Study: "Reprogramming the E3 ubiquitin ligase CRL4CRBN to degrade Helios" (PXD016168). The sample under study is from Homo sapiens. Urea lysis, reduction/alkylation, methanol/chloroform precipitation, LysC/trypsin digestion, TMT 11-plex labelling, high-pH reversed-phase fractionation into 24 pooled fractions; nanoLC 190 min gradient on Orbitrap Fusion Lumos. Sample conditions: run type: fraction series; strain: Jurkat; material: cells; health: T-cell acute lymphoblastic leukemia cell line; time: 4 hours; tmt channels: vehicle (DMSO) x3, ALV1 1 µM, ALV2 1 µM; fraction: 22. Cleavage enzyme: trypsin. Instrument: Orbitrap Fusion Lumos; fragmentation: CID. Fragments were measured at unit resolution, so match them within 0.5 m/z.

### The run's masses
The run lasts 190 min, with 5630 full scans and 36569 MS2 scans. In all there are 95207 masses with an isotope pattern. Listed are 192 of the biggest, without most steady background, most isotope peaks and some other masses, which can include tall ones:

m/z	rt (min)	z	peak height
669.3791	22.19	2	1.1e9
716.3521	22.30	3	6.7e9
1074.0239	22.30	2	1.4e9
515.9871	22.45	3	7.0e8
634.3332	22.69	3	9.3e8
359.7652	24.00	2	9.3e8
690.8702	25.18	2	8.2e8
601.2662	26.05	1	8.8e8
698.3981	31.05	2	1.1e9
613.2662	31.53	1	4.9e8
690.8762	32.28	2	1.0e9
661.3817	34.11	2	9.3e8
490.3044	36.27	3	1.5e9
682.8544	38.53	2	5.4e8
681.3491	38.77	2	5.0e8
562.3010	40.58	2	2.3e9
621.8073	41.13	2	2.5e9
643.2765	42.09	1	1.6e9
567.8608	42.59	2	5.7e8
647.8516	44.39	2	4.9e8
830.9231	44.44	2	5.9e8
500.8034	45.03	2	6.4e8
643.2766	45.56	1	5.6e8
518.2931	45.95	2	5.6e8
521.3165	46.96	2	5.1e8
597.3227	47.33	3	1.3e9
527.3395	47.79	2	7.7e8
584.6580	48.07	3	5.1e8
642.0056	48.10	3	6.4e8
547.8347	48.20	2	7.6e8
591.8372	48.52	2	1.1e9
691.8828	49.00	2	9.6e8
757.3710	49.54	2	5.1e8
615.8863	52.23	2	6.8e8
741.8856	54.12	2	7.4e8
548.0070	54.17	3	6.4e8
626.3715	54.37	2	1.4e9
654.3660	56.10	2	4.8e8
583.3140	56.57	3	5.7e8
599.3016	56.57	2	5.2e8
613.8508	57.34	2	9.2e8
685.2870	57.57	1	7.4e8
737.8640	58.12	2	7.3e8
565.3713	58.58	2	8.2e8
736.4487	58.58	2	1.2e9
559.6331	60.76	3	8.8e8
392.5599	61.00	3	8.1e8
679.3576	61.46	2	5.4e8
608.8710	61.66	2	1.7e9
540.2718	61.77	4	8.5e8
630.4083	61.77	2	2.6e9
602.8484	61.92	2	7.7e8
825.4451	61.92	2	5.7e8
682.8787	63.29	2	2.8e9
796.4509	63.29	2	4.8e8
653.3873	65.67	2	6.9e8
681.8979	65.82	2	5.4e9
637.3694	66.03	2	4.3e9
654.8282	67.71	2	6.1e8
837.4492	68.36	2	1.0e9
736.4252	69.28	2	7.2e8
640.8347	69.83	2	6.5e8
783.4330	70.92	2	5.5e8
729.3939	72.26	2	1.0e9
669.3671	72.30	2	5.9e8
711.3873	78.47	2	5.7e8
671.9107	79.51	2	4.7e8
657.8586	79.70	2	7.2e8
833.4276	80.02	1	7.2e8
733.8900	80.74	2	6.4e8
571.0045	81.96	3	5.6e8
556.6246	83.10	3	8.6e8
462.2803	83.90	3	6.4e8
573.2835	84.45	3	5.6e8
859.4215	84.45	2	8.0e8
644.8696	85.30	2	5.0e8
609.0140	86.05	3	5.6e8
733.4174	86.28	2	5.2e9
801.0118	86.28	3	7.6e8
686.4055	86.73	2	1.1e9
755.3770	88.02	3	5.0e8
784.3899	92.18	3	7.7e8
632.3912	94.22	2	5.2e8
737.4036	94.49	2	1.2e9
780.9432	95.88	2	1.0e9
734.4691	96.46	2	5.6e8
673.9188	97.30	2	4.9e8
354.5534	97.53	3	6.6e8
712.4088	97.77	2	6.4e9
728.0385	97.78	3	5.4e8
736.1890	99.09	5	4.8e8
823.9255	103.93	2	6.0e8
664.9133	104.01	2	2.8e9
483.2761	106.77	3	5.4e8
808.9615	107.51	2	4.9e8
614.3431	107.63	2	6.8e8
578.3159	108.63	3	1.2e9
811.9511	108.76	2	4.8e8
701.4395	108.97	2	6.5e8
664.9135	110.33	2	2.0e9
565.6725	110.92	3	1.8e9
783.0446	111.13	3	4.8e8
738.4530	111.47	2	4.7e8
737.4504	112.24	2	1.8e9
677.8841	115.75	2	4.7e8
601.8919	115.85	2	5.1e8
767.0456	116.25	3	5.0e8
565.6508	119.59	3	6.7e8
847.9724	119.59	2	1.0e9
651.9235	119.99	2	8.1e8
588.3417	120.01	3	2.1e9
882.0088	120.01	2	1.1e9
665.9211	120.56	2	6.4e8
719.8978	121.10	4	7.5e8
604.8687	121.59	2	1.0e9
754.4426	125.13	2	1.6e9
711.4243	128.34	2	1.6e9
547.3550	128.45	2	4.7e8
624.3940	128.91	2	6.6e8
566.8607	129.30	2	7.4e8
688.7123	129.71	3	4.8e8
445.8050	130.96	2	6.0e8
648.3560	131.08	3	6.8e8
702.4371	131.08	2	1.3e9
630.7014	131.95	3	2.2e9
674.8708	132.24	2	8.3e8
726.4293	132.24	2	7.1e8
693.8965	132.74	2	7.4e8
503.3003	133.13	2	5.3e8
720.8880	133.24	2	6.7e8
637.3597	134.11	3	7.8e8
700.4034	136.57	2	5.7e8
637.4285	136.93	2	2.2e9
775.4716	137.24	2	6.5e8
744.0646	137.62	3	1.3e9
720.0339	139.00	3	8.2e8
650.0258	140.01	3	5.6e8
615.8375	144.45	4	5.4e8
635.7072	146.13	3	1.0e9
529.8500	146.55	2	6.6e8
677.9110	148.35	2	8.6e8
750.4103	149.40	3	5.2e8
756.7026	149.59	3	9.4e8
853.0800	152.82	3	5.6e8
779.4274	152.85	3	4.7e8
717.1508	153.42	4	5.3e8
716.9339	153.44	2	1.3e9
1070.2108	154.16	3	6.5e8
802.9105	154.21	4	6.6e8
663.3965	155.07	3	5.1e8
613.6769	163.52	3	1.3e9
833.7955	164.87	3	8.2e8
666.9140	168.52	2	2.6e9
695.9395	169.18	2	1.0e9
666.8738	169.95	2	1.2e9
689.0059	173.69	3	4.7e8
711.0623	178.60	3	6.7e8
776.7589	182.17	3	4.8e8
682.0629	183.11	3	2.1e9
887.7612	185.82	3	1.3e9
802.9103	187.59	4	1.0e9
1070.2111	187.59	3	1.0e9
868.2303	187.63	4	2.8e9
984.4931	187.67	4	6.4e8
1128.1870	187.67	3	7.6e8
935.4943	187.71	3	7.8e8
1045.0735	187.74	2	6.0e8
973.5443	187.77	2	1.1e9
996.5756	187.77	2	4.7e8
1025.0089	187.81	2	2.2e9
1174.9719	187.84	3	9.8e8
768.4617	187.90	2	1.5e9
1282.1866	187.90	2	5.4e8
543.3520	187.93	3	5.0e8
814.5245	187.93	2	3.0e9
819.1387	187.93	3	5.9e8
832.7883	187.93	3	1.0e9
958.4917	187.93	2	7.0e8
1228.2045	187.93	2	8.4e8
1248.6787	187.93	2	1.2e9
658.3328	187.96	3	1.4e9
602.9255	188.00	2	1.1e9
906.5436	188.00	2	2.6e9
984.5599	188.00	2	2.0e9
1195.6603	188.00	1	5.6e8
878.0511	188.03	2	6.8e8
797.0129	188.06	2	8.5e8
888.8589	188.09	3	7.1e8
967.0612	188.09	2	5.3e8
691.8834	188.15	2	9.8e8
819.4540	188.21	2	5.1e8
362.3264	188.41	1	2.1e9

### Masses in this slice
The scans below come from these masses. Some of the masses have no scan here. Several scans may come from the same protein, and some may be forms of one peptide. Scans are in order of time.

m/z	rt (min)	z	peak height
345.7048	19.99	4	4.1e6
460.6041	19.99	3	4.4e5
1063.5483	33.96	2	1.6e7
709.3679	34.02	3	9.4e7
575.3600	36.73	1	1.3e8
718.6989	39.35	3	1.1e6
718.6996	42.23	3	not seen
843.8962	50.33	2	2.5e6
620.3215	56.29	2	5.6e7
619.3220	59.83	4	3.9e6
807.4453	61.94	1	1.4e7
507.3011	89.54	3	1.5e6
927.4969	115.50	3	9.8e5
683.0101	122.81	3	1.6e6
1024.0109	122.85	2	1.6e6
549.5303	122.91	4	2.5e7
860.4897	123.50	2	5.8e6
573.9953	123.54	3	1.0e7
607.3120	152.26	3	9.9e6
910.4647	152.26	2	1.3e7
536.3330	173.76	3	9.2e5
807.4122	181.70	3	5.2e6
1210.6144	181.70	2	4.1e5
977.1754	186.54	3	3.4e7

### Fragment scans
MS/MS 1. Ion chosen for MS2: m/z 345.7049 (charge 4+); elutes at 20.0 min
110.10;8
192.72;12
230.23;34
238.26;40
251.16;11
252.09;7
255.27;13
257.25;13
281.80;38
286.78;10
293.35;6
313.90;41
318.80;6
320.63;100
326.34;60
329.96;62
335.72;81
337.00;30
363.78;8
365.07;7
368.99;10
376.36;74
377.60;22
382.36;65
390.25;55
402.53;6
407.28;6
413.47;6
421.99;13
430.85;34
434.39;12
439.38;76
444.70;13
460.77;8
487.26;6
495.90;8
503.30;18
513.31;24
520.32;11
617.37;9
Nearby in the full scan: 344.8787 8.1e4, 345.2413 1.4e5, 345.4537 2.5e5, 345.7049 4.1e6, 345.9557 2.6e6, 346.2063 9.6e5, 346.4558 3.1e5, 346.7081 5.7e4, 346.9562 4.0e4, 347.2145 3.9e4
Peak annotations: y1 = 376.36 | y2 = 513.31 | y2^2 = 257.25 | y3^2 = 313.90 | y4^2 = 382.36 | y4^3 = 255.27 | y5^2 = 439.38 | y5^3 = 293.35 | y6^2 = 495.90 | b1 = 390.25 | b2 = 503.30 | b3 = 617.37 | b5^2 = 434.39 | b6^3 = 335.72 | b4-H2O^2 = 368.99 | Imm-H = 110.10
Proposed peptide: (tmt)-C(cam)INHLHK(tmt) (very high)
Source protein: Scaffold attachment factor B1 (SAFB, Q15424)

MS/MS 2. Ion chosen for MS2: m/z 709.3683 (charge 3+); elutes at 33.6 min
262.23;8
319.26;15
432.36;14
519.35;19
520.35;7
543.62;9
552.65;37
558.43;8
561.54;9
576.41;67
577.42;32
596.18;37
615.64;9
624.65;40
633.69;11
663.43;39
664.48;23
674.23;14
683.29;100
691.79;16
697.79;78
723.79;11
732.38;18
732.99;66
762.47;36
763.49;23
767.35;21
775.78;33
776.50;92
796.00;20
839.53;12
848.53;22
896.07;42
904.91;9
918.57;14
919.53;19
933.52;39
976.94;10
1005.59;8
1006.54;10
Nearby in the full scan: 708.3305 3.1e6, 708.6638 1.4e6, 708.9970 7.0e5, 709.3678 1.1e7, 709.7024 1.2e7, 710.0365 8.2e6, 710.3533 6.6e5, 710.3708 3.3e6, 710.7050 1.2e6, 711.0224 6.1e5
Peak annotations: y2 = 262.23 | y3 = 319.26 | y4 = 432.36 | y5 = 519.35 | y6 = 576.41 | y7 = 663.43 | y8 = 762.47 | y10 = 918.57 | y11 = 1005.59 | b9 = 919.53 | b11^2 = 561.54 | b13^2 = 633.69 | b14^2 = 683.29 | b15^2 = 732.38 | b16^2 = 775.78 | b21^2 = 976.94 | y6-H2O = 558.43 | b11-H2O^2 = 552.65 | b13-H2O^2 = 624.65 | y5 isotope = 520.35 | y6 isotope = 577.42 | y8 isotope = 763.49
Proposed peptide: (tmt)-SAATSGAGSTTSGVVSGSLGSR (very high)
Source protein: E3 ubiquitin-protein ligase HUWE1 (HUWE1, Q7Z6Z7)

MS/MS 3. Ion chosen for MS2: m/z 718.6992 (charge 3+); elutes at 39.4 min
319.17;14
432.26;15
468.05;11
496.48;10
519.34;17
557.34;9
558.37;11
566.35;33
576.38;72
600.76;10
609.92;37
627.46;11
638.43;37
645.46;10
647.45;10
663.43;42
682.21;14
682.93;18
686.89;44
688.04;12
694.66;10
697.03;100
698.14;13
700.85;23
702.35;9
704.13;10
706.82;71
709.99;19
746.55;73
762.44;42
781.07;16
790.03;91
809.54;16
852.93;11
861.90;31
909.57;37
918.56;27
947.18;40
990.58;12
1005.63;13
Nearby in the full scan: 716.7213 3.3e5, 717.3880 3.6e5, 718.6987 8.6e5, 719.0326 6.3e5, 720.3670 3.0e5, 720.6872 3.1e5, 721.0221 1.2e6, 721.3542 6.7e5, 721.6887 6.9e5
Peak annotations: y3 = 319.17 | y4 = 432.26 | y5 = 519.34 | y6 = 576.38 | y7 = 663.43 | y8 = 762.44 | y10 = 918.56 | y11 = 1005.63 | b5 = 647.45 | b14^2 = 697.03 | b15^2 = 746.55 | b16^2 = 790.03 | b18^2 = 861.90 | b20^2 = 947.18 | b21^2 = 990.58 | y6-H2O = 558.37 | y7-H2O = 645.46 | b11-H2O^2 = 566.35 | b12-H2O^2 = 609.92 | b13-H2O^2 = 638.43 | b16-H2O^2 = 781.07 | b17-H2O^2 = 809.54 | b18-H2O^2 = 852.93 | b19-H2O^2 = 909.57
Proposed peptide: (tmt)-SAATSGAGS(fo)TTSGVVSGSLGSR (very low); or (tmt)-SAATSGAGST(fo)TSGVVSGSLGSR (very low); or (tmt)-SAATSGAGSTT(fo)SGVVSGSLGSR (very low); or (tmt)-SAATS(fo)GAGSTTSGVVSGSLGSR (very low)
Localization is not certain.
Source protein: E3 ubiquitin-protein ligase HUWE1 (HUWE1, Q7Z6Z7), if the peptide is right

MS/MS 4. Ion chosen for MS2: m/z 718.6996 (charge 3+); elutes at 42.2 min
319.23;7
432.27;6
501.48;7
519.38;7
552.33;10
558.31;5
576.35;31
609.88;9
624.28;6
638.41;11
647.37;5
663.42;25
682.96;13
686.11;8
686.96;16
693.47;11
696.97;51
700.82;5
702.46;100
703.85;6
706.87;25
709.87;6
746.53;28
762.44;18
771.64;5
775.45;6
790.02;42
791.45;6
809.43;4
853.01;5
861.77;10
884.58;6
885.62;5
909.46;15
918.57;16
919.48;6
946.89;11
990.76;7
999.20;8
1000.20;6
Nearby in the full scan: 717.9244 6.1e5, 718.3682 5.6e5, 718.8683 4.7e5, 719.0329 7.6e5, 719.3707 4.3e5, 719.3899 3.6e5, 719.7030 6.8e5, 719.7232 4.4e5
Peak annotations: y3 = 319.23 | y4 = 432.27 | y5 = 519.38 | y6 = 576.35 | y7 = 663.42 | y8 = 762.44 | y10 = 918.57 | b7 = 775.45 | b14^2 = 696.97 | b15^2 = 746.53 | b16^2 = 790.02 | b20^2 = 946.89 | b21^2 = 990.76 | y6-H2O = 558.31 | b11-H2O^2 = 552.33 | b13-H2O^2 = 638.41 | b17-H2O^2 = 809.43 | b18-H2O^2 = 853.01 | b19-H2O^2 = 909.46
Proposed peptide: (tmt)-SAATSGAGSTTS(fo)GVVSGSLGSR (very low); or (tmt)-SAATSGAGST(fo)TSGVVSGSLGSR (very low); or (tmt)-SAATSGAGSTT(fo)SGVVSGSLGSR (very low); or (tmt)-SAATSGAGS(fo)TTSGVVSGSLGSR (very low)
Localization is not certain.
Source protein: E3 ubiquitin-protein ligase HUWE1 (HUWE1, Q7Z6Z7)

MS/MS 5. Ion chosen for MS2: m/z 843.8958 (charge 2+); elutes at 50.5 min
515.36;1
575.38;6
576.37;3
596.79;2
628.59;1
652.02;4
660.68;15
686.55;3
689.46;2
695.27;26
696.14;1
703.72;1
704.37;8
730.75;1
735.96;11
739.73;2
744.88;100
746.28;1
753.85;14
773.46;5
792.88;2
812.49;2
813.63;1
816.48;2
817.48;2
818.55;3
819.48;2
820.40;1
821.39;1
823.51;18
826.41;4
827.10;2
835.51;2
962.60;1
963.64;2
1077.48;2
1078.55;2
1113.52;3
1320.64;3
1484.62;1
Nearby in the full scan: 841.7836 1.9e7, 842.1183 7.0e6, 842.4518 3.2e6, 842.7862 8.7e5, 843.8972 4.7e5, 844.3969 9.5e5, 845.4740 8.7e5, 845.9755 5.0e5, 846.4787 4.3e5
Peak annotations: y8 = 812.49 | b3 = 575.38 | b5 = 818.55 | b7 = 962.60 | y8 isotope = 813.63
Proposed peptide: (tmt)-M(ox)VVNEGSDGGQSVY (high)
Source protein: Adenosine 5'-monophosphoramidase HINT1 (HINT1, P49773)

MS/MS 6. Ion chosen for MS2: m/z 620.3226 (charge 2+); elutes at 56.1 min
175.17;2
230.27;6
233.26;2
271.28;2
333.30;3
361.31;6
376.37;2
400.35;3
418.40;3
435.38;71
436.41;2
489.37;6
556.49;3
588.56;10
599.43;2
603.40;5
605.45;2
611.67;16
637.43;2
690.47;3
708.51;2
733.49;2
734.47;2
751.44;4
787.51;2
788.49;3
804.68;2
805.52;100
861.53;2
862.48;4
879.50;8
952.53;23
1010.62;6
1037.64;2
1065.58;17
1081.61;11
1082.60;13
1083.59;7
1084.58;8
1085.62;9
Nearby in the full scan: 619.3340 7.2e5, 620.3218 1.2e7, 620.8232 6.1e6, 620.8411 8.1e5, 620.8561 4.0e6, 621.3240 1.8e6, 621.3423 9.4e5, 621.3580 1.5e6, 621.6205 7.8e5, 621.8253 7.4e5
Peak annotations: y1 = 175.17 | y3 = 435.38 | y5 = 637.43 | y6 = 751.44 | y6^2 = 376.37 | y7 = 879.50 | b1 = 361.31 | b2 = 489.37 | b3 = 603.40 | b4 = 690.47 | b5 = 805.52 | b6 = 952.53 | b7 = 1065.58 | y2-NH3 = 271.28 | y3-NH3 = 418.40 | y6-H2O = 733.49 | y7-H2O = 861.53 | y7-NH3 = 862.48 | b5-H2O = 787.51 | b5-NH3 = 788.49 | a1 = 333.30 | a7 = 1037.64 | parent-H2O^2 = 611.67 | y3 isotope = 436.41
Proposed peptide: (tmt)-MQNSDFLR (very high)
Source protein: PIH1 domain-containing protein 1 (PIH1D1, Q9NWS0)

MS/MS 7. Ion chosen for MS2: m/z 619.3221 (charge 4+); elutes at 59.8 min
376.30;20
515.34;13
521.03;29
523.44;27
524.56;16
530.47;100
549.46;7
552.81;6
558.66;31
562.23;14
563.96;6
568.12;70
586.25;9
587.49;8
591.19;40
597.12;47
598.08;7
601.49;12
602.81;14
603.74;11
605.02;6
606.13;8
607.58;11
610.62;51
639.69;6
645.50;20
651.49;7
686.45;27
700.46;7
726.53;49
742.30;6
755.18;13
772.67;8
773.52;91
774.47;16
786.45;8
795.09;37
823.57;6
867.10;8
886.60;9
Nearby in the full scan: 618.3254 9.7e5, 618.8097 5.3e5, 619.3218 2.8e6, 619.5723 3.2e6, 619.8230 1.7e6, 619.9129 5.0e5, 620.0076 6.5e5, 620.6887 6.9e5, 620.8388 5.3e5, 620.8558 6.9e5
Peak annotations: y1 = 376.30 | y2 = 523.44 | y3 = 686.45 | y4 = 773.52 | y5 = 886.60 | y10^2 = 755.18 | y11^2 = 823.57 | y11^3 = 549.46 | y12^2 = 867.10 | y13^3 = 607.58 | b8^2 = 563.96 | b11^2 = 726.53 | b12^2 = 795.09 | b13^3 = 568.12 | b14^3 = 597.12 | a3 or b12^3 = 530.47 | y4 isotope = 774.47
Proposed peptide: (tmt)-TINPSSHC(cam)NPNHLSYFK(tmt) (very high)
Source protein: E3 ubiquitin-protein ligase HUWE1 (HUWE1, Q7Z6Z7)

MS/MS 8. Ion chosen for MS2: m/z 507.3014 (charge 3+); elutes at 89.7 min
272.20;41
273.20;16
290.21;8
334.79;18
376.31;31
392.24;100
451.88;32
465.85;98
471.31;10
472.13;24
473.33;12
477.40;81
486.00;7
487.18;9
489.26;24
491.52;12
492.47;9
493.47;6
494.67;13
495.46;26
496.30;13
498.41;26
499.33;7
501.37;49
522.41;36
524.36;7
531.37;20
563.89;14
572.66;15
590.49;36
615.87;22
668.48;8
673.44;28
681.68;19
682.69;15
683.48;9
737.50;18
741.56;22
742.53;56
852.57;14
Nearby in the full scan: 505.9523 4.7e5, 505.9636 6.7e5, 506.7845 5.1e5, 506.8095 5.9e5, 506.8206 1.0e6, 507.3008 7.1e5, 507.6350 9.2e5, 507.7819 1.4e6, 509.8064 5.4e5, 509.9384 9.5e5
Peak annotations: y1 = 376.31 | y2 = 477.40 | y3 = 590.49 | y4 = 737.50 | y5 = 852.57 | y6^2 = 495.46 | b3 = 531.37 | b4 = 668.48 | b4^2 = 334.79 | b5^2 = 392.24 | b6^2 = 465.85 | b7^2 = 522.41 | b8-H2O^2 = 563.89 | parent-H2O^3 = 501.37
Proposed peptide: (tmt)-TSIHDFLTK(tmt) (very high)
Source protein: Girdin (CCDC88A, Q3V6T2)

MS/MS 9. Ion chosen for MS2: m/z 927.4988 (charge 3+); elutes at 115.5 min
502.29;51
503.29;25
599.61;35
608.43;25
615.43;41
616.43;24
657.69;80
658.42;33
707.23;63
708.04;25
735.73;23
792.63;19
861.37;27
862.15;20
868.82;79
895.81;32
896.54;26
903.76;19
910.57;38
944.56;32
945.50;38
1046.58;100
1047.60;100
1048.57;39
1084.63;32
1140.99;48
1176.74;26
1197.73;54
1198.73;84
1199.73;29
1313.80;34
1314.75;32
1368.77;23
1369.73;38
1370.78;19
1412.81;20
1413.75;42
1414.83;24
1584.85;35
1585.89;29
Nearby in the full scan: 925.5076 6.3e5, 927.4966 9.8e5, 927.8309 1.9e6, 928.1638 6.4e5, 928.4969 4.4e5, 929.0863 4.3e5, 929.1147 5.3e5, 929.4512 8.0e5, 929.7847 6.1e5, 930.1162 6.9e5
Peak annotations: y4 = 502.29 | y5 = 615.43 | y8 = 944.56 | y11 = 1197.73 | y11^2 = 599.61 | y13 = 1368.77 | y18^2 = 903.76 | y21^2 = 1047.60 | b9 = 1046.58 | b12 = 1313.80 | b13 = 1412.81 | b13^2 = 707.23 | b14^2 = 735.73 | b15^2 = 792.63 | b12 isotope = 1314.75
Proposed peptide: (tmt)-TAPSTNSSAPAVVGNPGVTEVLAQQR (high)
Source protein: a variant or close relative of E3 ubiquitin-protein ligase HUWE1 (HUWE1, Q7Z6Z7)

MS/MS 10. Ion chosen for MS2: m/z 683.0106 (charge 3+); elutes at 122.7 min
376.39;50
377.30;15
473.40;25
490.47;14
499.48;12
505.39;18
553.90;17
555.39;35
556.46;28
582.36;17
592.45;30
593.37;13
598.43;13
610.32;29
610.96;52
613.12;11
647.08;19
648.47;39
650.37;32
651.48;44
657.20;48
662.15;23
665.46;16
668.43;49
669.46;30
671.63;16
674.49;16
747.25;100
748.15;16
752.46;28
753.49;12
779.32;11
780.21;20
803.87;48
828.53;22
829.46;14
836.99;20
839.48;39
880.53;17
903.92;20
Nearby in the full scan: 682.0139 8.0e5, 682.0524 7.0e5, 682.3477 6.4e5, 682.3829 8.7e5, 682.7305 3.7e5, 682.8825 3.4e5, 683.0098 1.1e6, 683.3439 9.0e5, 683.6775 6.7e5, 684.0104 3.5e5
Peak annotations: y1 = 376.39 | y2 = 505.39 | y3 = 592.45 | y4 = 752.46 | y6 = 880.53 | y10^2 = 610.32 | y12^2 = 747.25 | y13^2 = 803.87 | b6 = 555.39 | b7 = 668.43 | b8 = 828.53 | b13^2 = 613.12 | b14^2 = 648.47 | y1 isotope = 377.30 | y3 isotope = 593.37 | y4 isotope = 753.49 | b8 isotope = 829.46
Proposed peptide: GALEALLC(cam)GGPQGAC(cam)SEK(tmt) (very high)
Source protein: Marginal zone B- and B1-cell-specific protein (MZB1, Q8WU39)

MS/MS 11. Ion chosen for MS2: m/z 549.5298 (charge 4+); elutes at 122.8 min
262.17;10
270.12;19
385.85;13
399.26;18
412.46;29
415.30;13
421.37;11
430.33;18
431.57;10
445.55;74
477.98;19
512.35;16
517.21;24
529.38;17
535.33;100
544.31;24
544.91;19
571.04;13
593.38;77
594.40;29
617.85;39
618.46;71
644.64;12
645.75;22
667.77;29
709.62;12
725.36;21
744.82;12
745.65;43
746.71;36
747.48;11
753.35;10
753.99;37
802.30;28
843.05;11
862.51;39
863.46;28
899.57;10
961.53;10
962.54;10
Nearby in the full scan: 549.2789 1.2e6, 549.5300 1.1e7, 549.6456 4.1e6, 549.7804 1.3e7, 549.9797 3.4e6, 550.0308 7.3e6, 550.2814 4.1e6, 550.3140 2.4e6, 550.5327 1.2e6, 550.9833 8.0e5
Peak annotations: nothing assigned
Proposed peptide: no peptide assigned

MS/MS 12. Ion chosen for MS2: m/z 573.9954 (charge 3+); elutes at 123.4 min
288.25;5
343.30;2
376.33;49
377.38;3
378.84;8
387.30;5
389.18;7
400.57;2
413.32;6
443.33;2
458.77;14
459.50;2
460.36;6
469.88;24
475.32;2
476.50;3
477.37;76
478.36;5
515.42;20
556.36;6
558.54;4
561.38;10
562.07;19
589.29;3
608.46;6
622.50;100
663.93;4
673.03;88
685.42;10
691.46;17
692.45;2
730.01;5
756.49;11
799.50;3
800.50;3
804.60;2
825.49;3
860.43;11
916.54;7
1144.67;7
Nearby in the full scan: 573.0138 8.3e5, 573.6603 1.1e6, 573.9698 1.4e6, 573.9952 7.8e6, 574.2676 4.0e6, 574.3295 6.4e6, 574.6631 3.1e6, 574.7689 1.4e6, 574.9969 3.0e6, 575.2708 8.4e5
Peak annotations: y1 = 376.33 | y2 = 477.37 | y4 = 691.46 | y5 = 804.60 | b3 = 443.33 | b4 = 556.36 | b5 = 685.42 | b6 = 756.49 | b6^2 = 378.84 | b7 = 916.54 | b7^2 = 458.77 | b8^2 = 515.42 | b9 = 1144.67 | b10^2 = 622.50 | b11^2 = 673.03 | y2-NH3 = 460.36 | b11-H2O^2 = 663.93 | y1 isotope = 377.38 | y2 isotope = 478.36 | y4 isotope = 692.45
Proposed peptide: (tmt)-AAALEAC(cam)LDVTK(tmt) (very high)
Source protein: Nuclear speckle splicing regulatory protein 1 (NSRP1, Q9H0G5)

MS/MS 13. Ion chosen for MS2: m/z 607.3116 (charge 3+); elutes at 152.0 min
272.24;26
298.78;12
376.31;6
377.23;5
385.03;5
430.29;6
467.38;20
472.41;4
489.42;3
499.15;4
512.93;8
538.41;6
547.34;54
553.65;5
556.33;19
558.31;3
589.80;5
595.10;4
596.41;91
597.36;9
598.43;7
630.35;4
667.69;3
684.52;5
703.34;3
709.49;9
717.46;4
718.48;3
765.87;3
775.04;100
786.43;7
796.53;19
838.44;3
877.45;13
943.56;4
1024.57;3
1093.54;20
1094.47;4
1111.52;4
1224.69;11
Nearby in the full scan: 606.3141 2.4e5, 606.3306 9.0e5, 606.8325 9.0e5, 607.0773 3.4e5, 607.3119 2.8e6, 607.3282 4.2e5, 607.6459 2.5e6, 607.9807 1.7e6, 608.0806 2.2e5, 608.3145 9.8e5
Peak annotations: y2 = 272.24 | y5 = 596.41 | y5^2 = 298.78 | y6 = 709.49 | y7 = 796.53 | y8 = 943.56 | y8^2 = 472.41 | b4 = 630.35 | b5 = 717.46 | b6 = 877.45 | b7 = 1024.57 | b7^2 = 512.93 | b8 = 1111.52 | b8^2 = 556.33 | b9 = 1224.69 | b12^2 = 775.04 | b8-H2O = 1093.54 | b8-H2O^2 = 547.34 | y5 isotope = 597.36 | b8-H2O isotope = 1094.47
Proposed peptide: (tmt)-GDLDSC(cam)FSLPNIPR (very high)
Source protein: DENN domain-containing protein 1C (DENND1C, Q8IV53)

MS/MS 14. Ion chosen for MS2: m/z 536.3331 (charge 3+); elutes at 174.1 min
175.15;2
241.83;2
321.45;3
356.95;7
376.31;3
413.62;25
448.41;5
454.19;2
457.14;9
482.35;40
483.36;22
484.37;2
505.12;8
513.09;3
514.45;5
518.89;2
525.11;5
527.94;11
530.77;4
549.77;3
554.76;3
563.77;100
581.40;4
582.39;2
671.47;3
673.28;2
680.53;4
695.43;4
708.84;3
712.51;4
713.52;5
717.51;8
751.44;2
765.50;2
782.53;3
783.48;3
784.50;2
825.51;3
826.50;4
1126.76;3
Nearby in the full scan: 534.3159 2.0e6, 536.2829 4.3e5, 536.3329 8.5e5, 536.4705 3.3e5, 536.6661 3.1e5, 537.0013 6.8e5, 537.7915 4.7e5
Peak annotations: y1 = 175.15 | y4 = 482.35 | y4^2 = 241.83 | y5 = 581.40 | y7 = 782.53 | b5 = 712.51 | b6 = 825.51 | b6^2 = 413.62 | b7^2 = 457.14 | b9^2 = 563.77
Proposed peptide: (tmt)-AVLQALSNVPPLR (very high)
Source protein: Ubiquitin carboxyl-terminal hydrolase 39 (USP39, Q53GS9)

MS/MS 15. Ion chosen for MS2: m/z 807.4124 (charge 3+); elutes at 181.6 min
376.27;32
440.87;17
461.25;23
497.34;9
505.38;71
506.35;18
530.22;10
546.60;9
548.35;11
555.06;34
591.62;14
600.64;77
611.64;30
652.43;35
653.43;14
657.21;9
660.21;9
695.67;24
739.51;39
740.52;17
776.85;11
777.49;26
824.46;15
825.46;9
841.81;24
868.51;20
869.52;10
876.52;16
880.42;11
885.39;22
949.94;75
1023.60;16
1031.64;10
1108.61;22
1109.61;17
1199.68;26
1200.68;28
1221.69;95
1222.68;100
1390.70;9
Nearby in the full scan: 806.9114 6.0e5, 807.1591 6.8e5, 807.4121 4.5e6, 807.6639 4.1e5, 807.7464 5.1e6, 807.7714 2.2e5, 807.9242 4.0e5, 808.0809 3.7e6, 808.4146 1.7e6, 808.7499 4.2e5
Peak annotations: y1 = 376.27 | y2 = 505.38 | y3 = 652.43 | y4 = 739.51 | y5 = 868.51 | y6 = 1031.64 | y8 = 1199.68 | y8^2 = 600.64 | y9^2 = 657.21 | b5 = 880.42 | b5^2 = 440.87 | b6^2 = 497.34 | b7 = 1108.61 | b7^2 = 555.06 | b8 = 1221.69 | b8^2 = 611.64 | b9^2 = 660.21 | b10^2 = 695.67 | b11^2 = 776.85 | b12^2 = 841.81 | b13^2 = 885.39 | y2 isotope = 506.35 | y3 isotope = 653.43 | y4 isotope = 740.52 | y5 isotope = 869.52 | b7 isotope = 1109.61
Proposed peptide: (tmt)-TC(cam)FNQLDLPAYESFEK(tmt) (very high)
Source protein: E3 ubiquitin-protein ligase HUWE1 (HUWE1, Q7Z6Z7)

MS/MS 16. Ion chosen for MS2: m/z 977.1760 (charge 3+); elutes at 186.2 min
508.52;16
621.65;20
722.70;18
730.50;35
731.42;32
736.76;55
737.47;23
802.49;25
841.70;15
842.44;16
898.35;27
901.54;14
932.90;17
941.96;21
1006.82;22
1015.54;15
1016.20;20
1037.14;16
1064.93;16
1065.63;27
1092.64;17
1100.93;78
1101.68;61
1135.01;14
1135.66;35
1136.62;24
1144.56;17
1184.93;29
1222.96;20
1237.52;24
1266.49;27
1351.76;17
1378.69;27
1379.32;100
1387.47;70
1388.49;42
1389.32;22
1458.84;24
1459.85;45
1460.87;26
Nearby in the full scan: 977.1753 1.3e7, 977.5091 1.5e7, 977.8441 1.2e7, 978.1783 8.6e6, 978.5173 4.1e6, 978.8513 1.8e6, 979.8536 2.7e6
Peak annotations: y7 = 731.42 | y8 = 802.49 | y9 = 901.54 | y11 = 1135.66 | y14 = 1458.84 | y20^2 = 1100.93 | b6 = 730.50 | b8 = 1015.54 | b8^2 = 508.52 | b10^2 = 621.65 | b12^2 = 736.76 | b14^2 = 841.70 | b15^2 = 898.35 | b16^2 = 941.96 | b18^2 = 1064.93 | b25^2 = 1378.69 | y11 isotope = 1136.62
Proposed peptide: (tmt)-GLSGGEERPETEPLLSFVASVSPADR (high)
Source protein: Speckle targeted PIP5K1A-regulated poly(A) polymerase (TUT1, Q9H6E5)

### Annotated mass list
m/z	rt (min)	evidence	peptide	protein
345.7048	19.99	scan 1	(tmt)-C(cam)INHLHK(tmt)	SAFB
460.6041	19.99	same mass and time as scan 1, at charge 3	(tmt)-C(cam)INHLHK(tmt)	SAFB
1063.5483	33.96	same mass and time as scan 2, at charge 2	(tmt)-SAATSGAGSTTSGVVSGSLGSR	HUWE1
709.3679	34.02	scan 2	(tmt)-SAATSGAGSTTSGVVSGSLGSR	HUWE1
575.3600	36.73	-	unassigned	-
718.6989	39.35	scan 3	(tmt)-SAATSGAGS(fo)TTSGVVSGSLGSR (only a guess)	HUWE1, if the peptide is right
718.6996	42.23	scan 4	(tmt)-SAATSGAGSTTS(fo)GVVSGSLGSR (site uncertain)	HUWE1
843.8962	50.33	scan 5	(tmt)-M(ox)VVNEGSDGGQSVY	HINT1
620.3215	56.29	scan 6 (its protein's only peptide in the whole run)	(tmt)-MQNSDFLR	PIH1D1 (rests on one peptide)
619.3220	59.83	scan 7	(tmt)-TINPSSHC(cam)NPNHLSYFK(tmt)	HUWE1
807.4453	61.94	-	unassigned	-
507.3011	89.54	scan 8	(tmt)-TSIHDFLTK(tmt)	CCDC88A
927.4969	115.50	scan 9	(tmt)-TAPSTNSSAPAVVGNPGVTEVLAQQR	a variant or close relative of HUWE1
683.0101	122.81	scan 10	GALEALLC(cam)GGPQGAC(cam)SEK(tmt)	MZB1
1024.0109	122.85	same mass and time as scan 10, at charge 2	GALEALLC(cam)GGPQGAC(cam)SEK(tmt)	MZB1
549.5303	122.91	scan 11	unassigned	-
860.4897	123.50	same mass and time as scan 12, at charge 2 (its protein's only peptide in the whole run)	(tmt)-AAALEAC(cam)LDVTK(tmt)	NSRP1 (rests on one peptide)
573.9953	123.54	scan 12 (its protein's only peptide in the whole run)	(tmt)-AAALEAC(cam)LDVTK(tmt)	NSRP1 (rests on one peptide)
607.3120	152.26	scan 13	(tmt)-GDLDSC(cam)FSLPNIPR	DENND1C
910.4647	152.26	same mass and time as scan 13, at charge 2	(tmt)-GDLDSC(cam)FSLPNIPR	DENND1C
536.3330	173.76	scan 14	(tmt)-AVLQALSNVPPLR	USP39
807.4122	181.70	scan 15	(tmt)-TC(cam)FNQLDLPAYESFEK(tmt)	HUWE1
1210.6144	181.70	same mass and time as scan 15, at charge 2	(tmt)-TC(cam)FNQLDLPAYESFEK(tmt)	HUWE1
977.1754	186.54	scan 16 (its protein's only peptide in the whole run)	(tmt)-GLSGGEERPETEPLLSFVASVSPADR	TUT1 (rests on one peptide)

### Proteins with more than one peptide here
- Scans 2, 4, 7, 9 and 15: 4 peptides of E3 ubiquitin-protein ligase HUWE1 (HUWE1, Q7Z6Z7) or of its close relatives. Scan 3 may belong here too.